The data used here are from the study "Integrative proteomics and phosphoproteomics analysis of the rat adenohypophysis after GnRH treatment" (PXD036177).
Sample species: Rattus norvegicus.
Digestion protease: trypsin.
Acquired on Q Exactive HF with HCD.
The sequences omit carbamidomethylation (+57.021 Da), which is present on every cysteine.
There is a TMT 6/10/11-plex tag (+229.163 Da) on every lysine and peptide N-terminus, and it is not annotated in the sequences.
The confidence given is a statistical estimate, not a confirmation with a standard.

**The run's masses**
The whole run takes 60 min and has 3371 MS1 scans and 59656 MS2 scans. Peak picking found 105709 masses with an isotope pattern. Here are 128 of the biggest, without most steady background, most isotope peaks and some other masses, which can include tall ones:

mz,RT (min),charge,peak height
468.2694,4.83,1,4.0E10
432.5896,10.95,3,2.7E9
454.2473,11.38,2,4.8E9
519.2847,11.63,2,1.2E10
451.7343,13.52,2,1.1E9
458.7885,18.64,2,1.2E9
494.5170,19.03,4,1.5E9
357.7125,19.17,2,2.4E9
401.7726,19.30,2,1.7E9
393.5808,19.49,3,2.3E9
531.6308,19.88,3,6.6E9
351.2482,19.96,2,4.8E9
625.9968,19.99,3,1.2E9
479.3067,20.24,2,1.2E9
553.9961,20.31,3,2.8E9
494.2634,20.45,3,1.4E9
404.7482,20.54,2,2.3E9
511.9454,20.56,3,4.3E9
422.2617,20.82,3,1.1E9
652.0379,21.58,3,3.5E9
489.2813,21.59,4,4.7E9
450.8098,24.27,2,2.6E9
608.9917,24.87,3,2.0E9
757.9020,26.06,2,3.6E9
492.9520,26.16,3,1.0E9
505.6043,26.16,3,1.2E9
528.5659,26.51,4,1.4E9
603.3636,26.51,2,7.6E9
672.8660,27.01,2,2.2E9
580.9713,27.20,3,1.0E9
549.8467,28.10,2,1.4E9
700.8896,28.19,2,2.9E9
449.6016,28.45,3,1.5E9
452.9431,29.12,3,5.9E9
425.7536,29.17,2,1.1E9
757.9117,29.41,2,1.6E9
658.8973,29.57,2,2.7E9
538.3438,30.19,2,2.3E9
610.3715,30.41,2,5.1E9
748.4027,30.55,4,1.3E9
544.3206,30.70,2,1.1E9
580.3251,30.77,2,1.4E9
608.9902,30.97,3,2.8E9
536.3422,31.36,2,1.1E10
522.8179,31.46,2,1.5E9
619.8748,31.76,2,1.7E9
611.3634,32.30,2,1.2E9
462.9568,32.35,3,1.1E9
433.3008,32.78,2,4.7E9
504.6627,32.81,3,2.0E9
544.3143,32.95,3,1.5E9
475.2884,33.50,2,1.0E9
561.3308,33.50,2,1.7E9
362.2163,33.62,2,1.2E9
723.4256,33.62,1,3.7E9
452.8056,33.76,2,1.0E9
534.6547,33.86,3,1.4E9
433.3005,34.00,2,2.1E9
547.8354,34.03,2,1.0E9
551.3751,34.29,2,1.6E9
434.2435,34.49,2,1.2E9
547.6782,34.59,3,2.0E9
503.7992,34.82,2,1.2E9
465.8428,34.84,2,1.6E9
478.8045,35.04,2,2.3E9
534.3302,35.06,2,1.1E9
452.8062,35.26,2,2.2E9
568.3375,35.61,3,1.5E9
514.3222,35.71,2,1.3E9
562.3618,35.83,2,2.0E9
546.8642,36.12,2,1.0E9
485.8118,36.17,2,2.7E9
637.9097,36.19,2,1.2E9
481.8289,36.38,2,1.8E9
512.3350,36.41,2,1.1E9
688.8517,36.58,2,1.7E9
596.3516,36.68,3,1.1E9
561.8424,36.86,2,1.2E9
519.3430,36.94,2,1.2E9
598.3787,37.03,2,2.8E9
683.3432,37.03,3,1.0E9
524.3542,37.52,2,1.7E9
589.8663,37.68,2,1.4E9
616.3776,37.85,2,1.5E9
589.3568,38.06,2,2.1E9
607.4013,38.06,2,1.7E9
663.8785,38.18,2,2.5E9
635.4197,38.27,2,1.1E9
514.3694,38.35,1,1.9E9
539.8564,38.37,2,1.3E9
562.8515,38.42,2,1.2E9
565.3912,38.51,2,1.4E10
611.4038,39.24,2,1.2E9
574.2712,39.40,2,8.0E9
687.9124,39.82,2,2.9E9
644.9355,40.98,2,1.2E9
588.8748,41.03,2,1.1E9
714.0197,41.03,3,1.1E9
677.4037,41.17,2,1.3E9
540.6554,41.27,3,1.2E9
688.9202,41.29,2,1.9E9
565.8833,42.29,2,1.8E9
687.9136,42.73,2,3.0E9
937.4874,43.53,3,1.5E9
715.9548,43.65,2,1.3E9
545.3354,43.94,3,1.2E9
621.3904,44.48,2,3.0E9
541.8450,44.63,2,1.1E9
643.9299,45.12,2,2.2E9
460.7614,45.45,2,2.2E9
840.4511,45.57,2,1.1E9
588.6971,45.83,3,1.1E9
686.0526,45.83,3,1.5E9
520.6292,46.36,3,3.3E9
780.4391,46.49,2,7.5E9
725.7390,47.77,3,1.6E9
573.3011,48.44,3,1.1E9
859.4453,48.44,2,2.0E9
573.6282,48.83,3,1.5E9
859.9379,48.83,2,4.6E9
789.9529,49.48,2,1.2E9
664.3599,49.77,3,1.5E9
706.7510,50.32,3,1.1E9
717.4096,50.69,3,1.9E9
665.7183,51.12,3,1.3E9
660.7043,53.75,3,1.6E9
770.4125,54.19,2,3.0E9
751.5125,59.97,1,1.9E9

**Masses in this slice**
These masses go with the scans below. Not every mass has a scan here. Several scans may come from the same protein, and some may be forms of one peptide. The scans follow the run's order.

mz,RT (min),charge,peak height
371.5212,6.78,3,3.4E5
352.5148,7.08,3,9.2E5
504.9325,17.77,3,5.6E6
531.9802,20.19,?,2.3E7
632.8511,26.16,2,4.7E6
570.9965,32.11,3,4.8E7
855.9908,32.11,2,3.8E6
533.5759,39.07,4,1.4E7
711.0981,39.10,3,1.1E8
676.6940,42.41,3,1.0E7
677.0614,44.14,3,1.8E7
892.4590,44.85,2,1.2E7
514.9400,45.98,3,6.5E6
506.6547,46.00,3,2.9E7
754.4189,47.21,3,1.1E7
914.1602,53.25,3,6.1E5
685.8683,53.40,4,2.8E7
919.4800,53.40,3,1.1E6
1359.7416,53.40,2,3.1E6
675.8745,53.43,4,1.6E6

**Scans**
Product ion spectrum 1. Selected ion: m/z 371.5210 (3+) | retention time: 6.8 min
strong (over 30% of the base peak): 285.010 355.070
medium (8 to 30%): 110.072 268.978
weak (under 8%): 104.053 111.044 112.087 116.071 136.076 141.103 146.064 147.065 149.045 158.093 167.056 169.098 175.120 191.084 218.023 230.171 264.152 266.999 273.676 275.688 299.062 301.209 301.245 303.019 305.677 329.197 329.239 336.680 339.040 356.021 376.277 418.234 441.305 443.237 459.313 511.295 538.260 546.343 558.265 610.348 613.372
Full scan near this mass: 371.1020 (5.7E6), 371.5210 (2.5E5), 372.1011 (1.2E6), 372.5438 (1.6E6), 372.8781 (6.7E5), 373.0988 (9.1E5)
Explained peaks:
104.053 immonium M
110.072 immonium H
112.087 immonium R-NH3
158.093 y1-NH3
175.120 y1
230.171 tag ion
329.197 y3
418.234 b2
443.237 y5
558.265 y6
Likeliest peptide: GMHDGGGPR
Probability correct: 70%
From: Deoxyguanosine kinase (Dguok, D3ZDE4), if the peptide is right

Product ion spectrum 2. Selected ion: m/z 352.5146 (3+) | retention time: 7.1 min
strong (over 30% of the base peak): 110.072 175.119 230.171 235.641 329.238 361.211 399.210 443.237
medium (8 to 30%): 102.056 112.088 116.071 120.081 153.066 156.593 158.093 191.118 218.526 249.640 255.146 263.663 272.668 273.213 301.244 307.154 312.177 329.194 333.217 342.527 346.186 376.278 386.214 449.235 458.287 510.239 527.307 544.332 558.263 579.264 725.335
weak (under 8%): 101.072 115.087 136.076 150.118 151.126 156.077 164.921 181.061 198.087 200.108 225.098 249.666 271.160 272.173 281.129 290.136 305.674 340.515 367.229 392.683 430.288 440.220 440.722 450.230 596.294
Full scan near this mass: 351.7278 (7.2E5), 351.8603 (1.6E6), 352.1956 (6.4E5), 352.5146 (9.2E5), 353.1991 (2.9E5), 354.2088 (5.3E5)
Explained peaks:
110.072 immonium H
112.088 immonium R-NH3
158.093 y1-NH3
175.119 y1
230.171 tag ion
249.640 b2 2+
255.146 y2-NH3
272.173 y2
307.154 b3 2+
329.194 y3
333.217 a1
361.211 b1
386.214 y4
392.683 b6 2+
443.237 y5
558.263 y6
Likeliest peptide: MHDGGGPR
Probability correct: 99%
From: Deoxyguanosine kinase (Dguok, D3ZDE4)

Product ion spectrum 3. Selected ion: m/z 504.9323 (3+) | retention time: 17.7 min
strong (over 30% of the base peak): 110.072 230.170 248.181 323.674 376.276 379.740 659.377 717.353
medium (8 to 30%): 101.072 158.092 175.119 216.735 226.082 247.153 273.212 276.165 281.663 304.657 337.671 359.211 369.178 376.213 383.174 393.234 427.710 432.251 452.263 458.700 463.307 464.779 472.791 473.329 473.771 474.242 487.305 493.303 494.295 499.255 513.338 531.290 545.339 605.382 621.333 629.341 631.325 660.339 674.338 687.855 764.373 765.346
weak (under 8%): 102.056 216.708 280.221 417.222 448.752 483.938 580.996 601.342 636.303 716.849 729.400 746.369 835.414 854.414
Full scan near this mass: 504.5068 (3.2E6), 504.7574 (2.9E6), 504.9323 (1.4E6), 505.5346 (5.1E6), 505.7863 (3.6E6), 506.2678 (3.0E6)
Explained peaks:
101.072 immonium Q
102.056 immonium E
110.072 immonium H
158.092 y1-NH3
175.119 y1
230.170 tag ion
427.710 y7 2+
432.251 b2
499.255 precursor-NH3 3+
531.290 y4
545.339 b3
659.377 b4
660.339 y5
717.353 y6
854.414 y7
Likeliest peptide: MALNHGEEQVR
Probability correct: 99%
From: Phosphoglycerate mutase (Bpgm, Q7TP58)

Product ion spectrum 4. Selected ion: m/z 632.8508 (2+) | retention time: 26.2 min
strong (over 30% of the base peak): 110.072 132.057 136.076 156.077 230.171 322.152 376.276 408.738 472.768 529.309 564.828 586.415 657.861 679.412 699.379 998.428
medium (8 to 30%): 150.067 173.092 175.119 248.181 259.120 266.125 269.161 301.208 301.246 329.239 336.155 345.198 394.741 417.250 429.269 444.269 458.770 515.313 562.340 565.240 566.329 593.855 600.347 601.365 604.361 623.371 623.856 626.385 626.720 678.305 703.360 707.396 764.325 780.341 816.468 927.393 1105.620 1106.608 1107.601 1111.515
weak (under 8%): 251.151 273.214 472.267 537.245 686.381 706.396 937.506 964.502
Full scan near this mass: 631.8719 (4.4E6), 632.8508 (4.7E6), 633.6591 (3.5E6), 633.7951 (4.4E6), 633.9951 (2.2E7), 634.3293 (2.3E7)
Explained peaks:
230.171 tag ion
273.214 a1
301.208 b1
376.276 y1
562.340 y3
703.360 b4
964.502 y6
Likeliest peptide: AWTDGEK
Probability correct: 80%
Alternatives: ADTWDAK - 10%
The evidence is split between these peptides.
From: Teneurin transmembrane protein 4 (Tenm4, A0ABK0LJN5), if the peptide is right

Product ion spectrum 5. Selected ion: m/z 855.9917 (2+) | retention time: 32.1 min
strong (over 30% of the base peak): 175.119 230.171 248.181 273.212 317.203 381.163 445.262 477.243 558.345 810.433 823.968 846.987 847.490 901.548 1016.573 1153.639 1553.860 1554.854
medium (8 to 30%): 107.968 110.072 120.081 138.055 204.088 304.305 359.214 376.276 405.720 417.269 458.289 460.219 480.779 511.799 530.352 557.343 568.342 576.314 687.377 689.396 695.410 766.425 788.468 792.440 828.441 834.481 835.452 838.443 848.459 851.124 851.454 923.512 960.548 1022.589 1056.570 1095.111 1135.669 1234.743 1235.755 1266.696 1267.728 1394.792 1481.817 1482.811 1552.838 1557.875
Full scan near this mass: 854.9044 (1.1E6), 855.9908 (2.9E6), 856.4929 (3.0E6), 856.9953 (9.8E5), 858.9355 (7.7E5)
Explained peaks:
110.072 immonium H
175.119 y1
230.171 tag ion
317.203 b1
417.269 a2
445.262 b2
460.219 y5-NH3
477.243 y5
511.799 b7 2+
530.352 a3
558.345 b3
568.342 b8 2+
576.314 y6
689.396 y7
695.410 b4
788.468 y8
810.433 b5
846.987 precursor-H2O 2+
847.490 precursor-NH3 2+
901.548 y9
923.512 b6
1016.573 y10
1022.589 b7
1135.669 b8
1153.639 y11
1234.743 b9
1235.755 b9 isotope
1394.792 y13
Likeliest peptide: SQIHDIVLVGGSTR
Probability correct: 99%
From: Heat shock cognate 71 kDa protein (Hspa8, P63018)

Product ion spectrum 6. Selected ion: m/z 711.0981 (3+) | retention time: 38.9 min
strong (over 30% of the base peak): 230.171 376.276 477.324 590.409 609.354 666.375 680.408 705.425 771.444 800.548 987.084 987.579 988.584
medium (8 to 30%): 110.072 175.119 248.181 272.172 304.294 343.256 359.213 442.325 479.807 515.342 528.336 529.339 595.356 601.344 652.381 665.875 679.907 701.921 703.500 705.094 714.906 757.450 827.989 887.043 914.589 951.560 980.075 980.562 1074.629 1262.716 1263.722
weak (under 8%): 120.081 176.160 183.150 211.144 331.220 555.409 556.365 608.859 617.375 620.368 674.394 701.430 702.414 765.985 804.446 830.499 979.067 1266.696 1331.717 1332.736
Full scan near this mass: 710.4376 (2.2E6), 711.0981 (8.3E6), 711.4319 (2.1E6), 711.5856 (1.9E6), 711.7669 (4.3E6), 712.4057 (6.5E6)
Explained peaks:
183.150 int PI-CO
211.144 int PI
230.171 tag ion
331.220 a1
359.213 b1
376.276 y1
477.324 y2
479.807 b4 2+
529.339 b5 2+
590.409 y3
601.344 b3
609.354 b6 2+
666.375 b7 2+
703.500 y4
705.094 precursor-H2O 3+
705.425 precursor-NH3 3+
714.906 b8 2+
765.985 y9 2+
771.444 b9 2+
800.548 y5
827.989 b10 2+
830.499 y10 2+
887.043 y11 2+
914.589 y6
1074.629 y7
Likeliest peptide: ELEKVCNPIITK
Probability correct: 99%
From: Heat shock cognate 71 kDa protein (Hspa8, P63018)

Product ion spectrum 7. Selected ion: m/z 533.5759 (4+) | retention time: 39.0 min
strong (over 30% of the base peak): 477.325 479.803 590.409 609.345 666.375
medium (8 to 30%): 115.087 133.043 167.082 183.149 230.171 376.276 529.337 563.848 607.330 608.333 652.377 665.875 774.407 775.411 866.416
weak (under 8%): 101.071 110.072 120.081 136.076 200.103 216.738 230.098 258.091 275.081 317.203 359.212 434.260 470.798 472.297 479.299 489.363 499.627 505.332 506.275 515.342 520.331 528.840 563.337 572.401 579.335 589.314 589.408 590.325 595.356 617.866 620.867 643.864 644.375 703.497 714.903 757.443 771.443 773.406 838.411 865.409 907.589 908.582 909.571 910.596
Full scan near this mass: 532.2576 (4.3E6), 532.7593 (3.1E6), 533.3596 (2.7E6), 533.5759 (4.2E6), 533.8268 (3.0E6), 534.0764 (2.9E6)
The same neutral mass as scan 6, in a different charge state and at about the same time. Shared peaks include that scan's b5 2+, b7 2+, b8 2+, b9 2+, y1, y2, y3 and y4.
Explained peaks:
133.043 immonium C(cam)
230.171 tag ion
275.081 int CN
359.212 b1
376.276 y1
470.798 b4-H2O 2+
472.297 b2
477.325 y2
479.803 b4 2+
520.331 b5-H2O 2+
529.337 b5 2+
572.401 y3-H2O
590.409 y3
666.375 b7 2+
703.497 y4
714.903 b8 2+
771.443 b9 2+
Likeliest peptide: ELEKVCNPIITK
Probability correct: 99%
From: Heat shock cognate 71 kDa protein (Hspa8, P63018)

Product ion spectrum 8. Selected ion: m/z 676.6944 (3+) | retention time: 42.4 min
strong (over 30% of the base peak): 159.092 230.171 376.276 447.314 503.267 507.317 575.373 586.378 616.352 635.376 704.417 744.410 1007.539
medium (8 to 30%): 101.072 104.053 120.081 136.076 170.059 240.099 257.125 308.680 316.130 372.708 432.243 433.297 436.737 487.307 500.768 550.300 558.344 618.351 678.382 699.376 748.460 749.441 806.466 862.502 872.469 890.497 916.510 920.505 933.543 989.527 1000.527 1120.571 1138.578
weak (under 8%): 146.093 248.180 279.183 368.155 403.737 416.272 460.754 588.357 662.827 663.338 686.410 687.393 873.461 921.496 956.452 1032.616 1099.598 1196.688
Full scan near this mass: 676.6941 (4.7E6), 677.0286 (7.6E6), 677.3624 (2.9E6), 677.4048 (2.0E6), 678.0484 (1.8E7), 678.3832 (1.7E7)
Explained peaks:
101.072 immonium Q
104.053 immonium M
136.076 immonium Y
159.092 immonium W
230.171 tag ion
316.130 int WE
376.276 y1
416.272 b2
447.314 y2
487.307 b3
558.344 y3-NH3
575.373 y3
586.378 b4
686.410 y4-H2O
687.393 y4-NH3
704.417 y4
749.441 b5
806.466 b6
890.497 y5
920.505 b8
989.527 b9-H2O
1007.539 b9
1120.571 b10-H2O
1138.578 b10
Likeliest peptide: SVAVYGGGSMWEQAK
Probability correct: 99%
From: ATP-dependent RNA helicase DDX42 (Ddx42, A0A8I5ZLP6)

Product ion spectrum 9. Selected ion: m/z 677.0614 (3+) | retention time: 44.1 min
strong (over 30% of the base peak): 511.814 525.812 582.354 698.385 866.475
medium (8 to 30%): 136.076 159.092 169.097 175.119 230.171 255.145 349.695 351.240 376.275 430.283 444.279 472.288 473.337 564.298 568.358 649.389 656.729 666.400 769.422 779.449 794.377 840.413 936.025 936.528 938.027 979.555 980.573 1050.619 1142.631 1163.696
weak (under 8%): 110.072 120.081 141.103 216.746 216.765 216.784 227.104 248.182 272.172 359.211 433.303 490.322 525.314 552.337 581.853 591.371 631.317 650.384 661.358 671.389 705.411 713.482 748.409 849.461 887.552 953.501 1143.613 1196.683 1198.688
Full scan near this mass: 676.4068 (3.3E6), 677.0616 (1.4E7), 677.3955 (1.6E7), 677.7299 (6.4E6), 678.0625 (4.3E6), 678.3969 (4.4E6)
Explained peaks:
136.076 immonium Y
141.103 int PA-CO
159.092 immonium W
169.097 int PA
175.119 y1
227.104 int PE
230.171 tag ion
255.145 y2-NH3
272.172 y2
349.695 y6 2+
351.240 b2 2+
444.279 b3 2+
472.288 y4
525.812 b4 2+
582.354 b5 2+
666.400 b7 2+
671.389 precursor-NH3 3+
698.385 y6
769.422 y7
779.449 b9 2+
866.475 y8
887.552 b3
979.555 y9
1050.619 b4
1142.631 y10
1163.696 b5
Likeliest peptide: KNWYLPAPEISPR
Probability correct: 99%
From: Endoplasmic reticulum metallopeptidase 1 (Ermp1, Q6UPR8)
Probably co-isolated: FLEETNCLYAAEGQR (3+, m/z 677.33): b2 490.322, y6 631.317, b4 748.409, y7 794.377, b5 849.461

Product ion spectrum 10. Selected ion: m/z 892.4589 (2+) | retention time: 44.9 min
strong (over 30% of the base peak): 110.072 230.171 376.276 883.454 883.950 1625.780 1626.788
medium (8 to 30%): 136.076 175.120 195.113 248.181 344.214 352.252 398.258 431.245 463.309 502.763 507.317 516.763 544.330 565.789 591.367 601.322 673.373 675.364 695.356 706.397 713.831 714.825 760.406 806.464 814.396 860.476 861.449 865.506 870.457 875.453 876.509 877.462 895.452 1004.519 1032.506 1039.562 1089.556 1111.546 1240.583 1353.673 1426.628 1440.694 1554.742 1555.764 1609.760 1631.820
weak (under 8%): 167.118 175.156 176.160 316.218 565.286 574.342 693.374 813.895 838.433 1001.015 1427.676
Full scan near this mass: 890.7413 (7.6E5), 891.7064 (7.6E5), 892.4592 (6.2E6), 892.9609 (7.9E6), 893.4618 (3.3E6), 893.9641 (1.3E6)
Explained peaks: nothing assigned
Likeliest peptide: no peptide assigned

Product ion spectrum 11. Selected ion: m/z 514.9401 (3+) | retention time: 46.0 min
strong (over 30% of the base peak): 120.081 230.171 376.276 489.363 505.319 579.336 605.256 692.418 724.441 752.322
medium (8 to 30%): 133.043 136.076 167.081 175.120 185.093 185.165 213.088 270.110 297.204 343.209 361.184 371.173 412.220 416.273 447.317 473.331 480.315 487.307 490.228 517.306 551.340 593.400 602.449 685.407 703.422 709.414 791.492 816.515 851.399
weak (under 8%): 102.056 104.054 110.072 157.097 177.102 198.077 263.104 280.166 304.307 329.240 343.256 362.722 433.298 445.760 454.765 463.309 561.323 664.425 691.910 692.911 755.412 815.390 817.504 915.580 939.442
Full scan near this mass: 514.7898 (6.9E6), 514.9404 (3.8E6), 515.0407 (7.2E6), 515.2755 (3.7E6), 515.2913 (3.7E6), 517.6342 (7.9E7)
Explained peaks:
102.056 immonium E
120.081 immonium F
136.076 immonium Y
175.120 y1
230.171 tag ion
263.104 int FD
329.240 b1
361.184 y3
416.273 b2
490.228 y4
551.340 a3
561.323 b3-H2O
579.336 b3
605.256 y5
664.425 a4
692.418 b4
752.322 y6
791.492 b5
851.399 y7
Likeliest peptide: VSYLVFDEADR
Probability correct: 99%
From: ATP-dependent RNA helicase DDX42 (Ddx42, A0A8I5ZLP6)

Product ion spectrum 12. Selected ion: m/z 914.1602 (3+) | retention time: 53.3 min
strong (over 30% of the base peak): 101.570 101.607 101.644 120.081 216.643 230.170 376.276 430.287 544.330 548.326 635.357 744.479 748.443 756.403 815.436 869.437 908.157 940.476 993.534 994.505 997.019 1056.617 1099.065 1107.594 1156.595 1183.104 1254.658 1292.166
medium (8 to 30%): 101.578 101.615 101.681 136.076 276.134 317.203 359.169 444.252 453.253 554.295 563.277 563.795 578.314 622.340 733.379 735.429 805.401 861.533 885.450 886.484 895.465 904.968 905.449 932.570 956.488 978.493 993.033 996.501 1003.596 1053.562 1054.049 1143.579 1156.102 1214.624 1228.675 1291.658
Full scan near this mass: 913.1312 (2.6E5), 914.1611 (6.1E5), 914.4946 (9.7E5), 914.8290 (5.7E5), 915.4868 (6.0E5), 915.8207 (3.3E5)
Explained peaks: nothing assigned
Likeliest peptide: no reliable match

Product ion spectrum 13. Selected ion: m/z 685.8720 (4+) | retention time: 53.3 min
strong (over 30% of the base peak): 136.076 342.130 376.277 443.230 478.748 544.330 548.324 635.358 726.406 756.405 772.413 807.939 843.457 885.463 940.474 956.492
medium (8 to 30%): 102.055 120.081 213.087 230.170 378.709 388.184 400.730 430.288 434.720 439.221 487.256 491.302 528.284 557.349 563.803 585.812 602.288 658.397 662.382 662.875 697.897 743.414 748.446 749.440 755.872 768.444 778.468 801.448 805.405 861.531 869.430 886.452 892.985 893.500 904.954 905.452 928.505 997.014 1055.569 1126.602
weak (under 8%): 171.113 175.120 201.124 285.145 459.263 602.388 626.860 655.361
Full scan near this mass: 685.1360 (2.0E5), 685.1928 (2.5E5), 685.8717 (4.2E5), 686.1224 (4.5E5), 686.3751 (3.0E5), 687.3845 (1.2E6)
Explained peaks: nothing assigned
Likeliest peptide: no reliable match

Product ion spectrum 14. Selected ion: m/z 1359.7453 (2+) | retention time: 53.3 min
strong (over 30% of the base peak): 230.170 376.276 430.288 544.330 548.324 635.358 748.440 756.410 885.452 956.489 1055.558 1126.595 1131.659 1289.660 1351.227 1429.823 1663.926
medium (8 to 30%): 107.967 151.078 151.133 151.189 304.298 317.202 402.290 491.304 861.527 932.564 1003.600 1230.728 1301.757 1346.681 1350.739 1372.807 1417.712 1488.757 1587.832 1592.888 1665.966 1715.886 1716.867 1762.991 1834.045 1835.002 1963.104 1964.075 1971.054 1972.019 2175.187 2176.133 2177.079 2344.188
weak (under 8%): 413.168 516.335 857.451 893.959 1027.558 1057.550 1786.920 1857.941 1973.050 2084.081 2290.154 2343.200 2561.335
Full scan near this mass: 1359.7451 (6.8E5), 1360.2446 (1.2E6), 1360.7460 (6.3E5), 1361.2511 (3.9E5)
Explained peaks:
230.170 tag ion
317.202 b1
376.276 y1
402.290 a2
413.168 int PDEA
430.288 b2
491.304 y2
516.335 a3
544.330 b3
548.324 y3
635.358 y4
748.440 y5
756.410 b5
861.527 y6
885.452 b6
932.564 y7
956.489 b7
1003.600 y8
1027.558 a8
1055.558 b8
1126.595 b9
1131.659 y9
1230.728 y10
1289.660 b10
1301.757 y11
1346.681 b11
1350.739 precursor-H2O 2+
1351.227 precursor-NH3 2+
1372.807 y12
1417.712 b12
1429.823 y13
1488.757 b13
1587.832 b14
1592.888 y14
1663.926 y15
1715.886 b15
1762.991 y16
1786.920 b16
1834.045 y17
1857.941 b17
1971.054 b18
2343.200 b22
2344.188 b22 isotope
Likeliest peptide: SINPDEAVAYGAAVQAAILSGDK
Probability correct: 99%
From: Heat shock cognate 71 kDa protein (Hspa8, P63018)

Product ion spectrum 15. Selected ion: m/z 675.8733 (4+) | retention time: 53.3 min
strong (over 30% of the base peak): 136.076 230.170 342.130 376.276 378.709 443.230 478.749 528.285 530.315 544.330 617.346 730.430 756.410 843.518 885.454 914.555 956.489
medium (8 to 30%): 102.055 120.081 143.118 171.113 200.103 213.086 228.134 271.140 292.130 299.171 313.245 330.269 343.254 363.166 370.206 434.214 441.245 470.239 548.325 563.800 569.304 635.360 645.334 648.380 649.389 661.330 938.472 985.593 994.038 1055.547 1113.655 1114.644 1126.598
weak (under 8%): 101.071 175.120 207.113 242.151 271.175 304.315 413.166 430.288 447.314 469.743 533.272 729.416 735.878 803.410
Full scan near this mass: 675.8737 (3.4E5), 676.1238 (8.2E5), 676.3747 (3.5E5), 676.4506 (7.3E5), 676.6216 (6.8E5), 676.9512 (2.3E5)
Relative to scan 14, the neutral mass is about 18.01 Da lighter. Recurring here: scan 14's b2, b3, b5, b6, b7, b9, y1 and y3. Moved by the same mass: scan 14's y4 to 617.346, y5 to 730.430, y6 to 843.518, y7 to 914.555, y8 to 985.593.
Explained peaks:
101.071 immonium Q
102.055 immonium E
136.076 immonium Y
143.118 int AV-CO
171.113 int AV
200.103 int QA
213.086 int PD
228.134 int IN
230.170 tag ion
242.151 int AVA
271.140 int QAA
292.130 int AYG
299.171 int AVQ
342.130 int PDE
363.166 int AYGA
370.206 int AAVQ
376.276 y1
413.166 int PDEA
430.288 b2
530.315 y3-H2O
544.330 b3
548.325 y3
617.346 y4
730.430 y5
756.410 b5
843.518 y6
885.454 b6
914.555 y7
938.472 b7-H2O
956.489 b7
985.593 y8
1113.655 y9
1126.598 b9
Likeliest peptide: SINPDEAVAYGAAVQAAILS[Dehydrated]GDK
Probability correct: 65%
Alternatives: SINPDEAVAYGAAVQAAILSGD[Dehydrated]K - 20%
Positional isomers that this scan does not fully resolve.
From: Heat shock cognate 71 kDa protein (Hspa8, P63018)

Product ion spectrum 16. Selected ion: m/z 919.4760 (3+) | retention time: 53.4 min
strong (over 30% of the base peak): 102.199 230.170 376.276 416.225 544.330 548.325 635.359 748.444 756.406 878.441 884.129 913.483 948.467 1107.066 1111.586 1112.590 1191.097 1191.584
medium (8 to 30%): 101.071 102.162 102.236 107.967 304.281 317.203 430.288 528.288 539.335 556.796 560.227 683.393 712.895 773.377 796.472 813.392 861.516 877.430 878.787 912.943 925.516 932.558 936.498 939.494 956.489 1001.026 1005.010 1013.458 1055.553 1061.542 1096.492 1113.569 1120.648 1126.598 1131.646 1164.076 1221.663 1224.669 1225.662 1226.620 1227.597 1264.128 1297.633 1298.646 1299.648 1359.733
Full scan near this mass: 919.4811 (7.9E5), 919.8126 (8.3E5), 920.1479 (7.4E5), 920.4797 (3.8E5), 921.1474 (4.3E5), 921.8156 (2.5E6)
Explained peaks: nothing assigned
Likeliest peptide: unknown

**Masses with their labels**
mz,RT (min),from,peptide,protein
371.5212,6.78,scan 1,GMHDGGGPR (uncertain),"Dguok, if the peptide is right"
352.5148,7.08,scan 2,MHDGGGPR,Dguok
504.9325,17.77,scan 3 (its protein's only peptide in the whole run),MALNHGEEQVR,Bpgm (rests on one peptide)
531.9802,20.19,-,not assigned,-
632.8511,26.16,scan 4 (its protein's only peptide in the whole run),AWTDGEK (uncertain),"Tenm4, if the peptide is right (rests on one peptide)"
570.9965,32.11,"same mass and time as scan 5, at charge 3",SQIHDIVLVGGSTR,Hspa8
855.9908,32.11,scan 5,SQIHDIVLVGGSTR,Hspa8
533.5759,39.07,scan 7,ELEKVCNPIITK,Hspa8
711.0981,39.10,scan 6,ELEKVCNPIITK,Hspa8
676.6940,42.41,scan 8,SVAVYGGGSMWEQAK,Ddx42
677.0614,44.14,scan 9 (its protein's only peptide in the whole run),KNWYLPAPEISPR,Ermp1 (rests on one peptide)
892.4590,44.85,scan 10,not assigned,-
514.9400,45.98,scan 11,VSYLVFDEADR,Ddx42
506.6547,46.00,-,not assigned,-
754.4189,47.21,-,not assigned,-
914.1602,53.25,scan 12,not assigned,-
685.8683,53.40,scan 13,not assigned,-
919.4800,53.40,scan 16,not assigned,-
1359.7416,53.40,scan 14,SINPDEAVAYGAAVQAAILSGDK,Hspa8
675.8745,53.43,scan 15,SINPDEAVAYGAAVQAAILS[Dehydrated]GDK (site uncertain),Hspa8

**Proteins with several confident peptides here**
- Scans 5, 6, 7, 14 and 15: 3 peptides of Heat shock cognate 71 kDa protein (Hspa8, P63018). These scans cover residues 329-342, 362-384 and 598-609 of its 646 residues.
- Scans 8 and 11: 2 peptides of ATP-dependent RNA helicase DDX42 (Ddx42, A0A8I5ZLP6). These scans cover residues 411-425 and 455-465 of its 983 residues.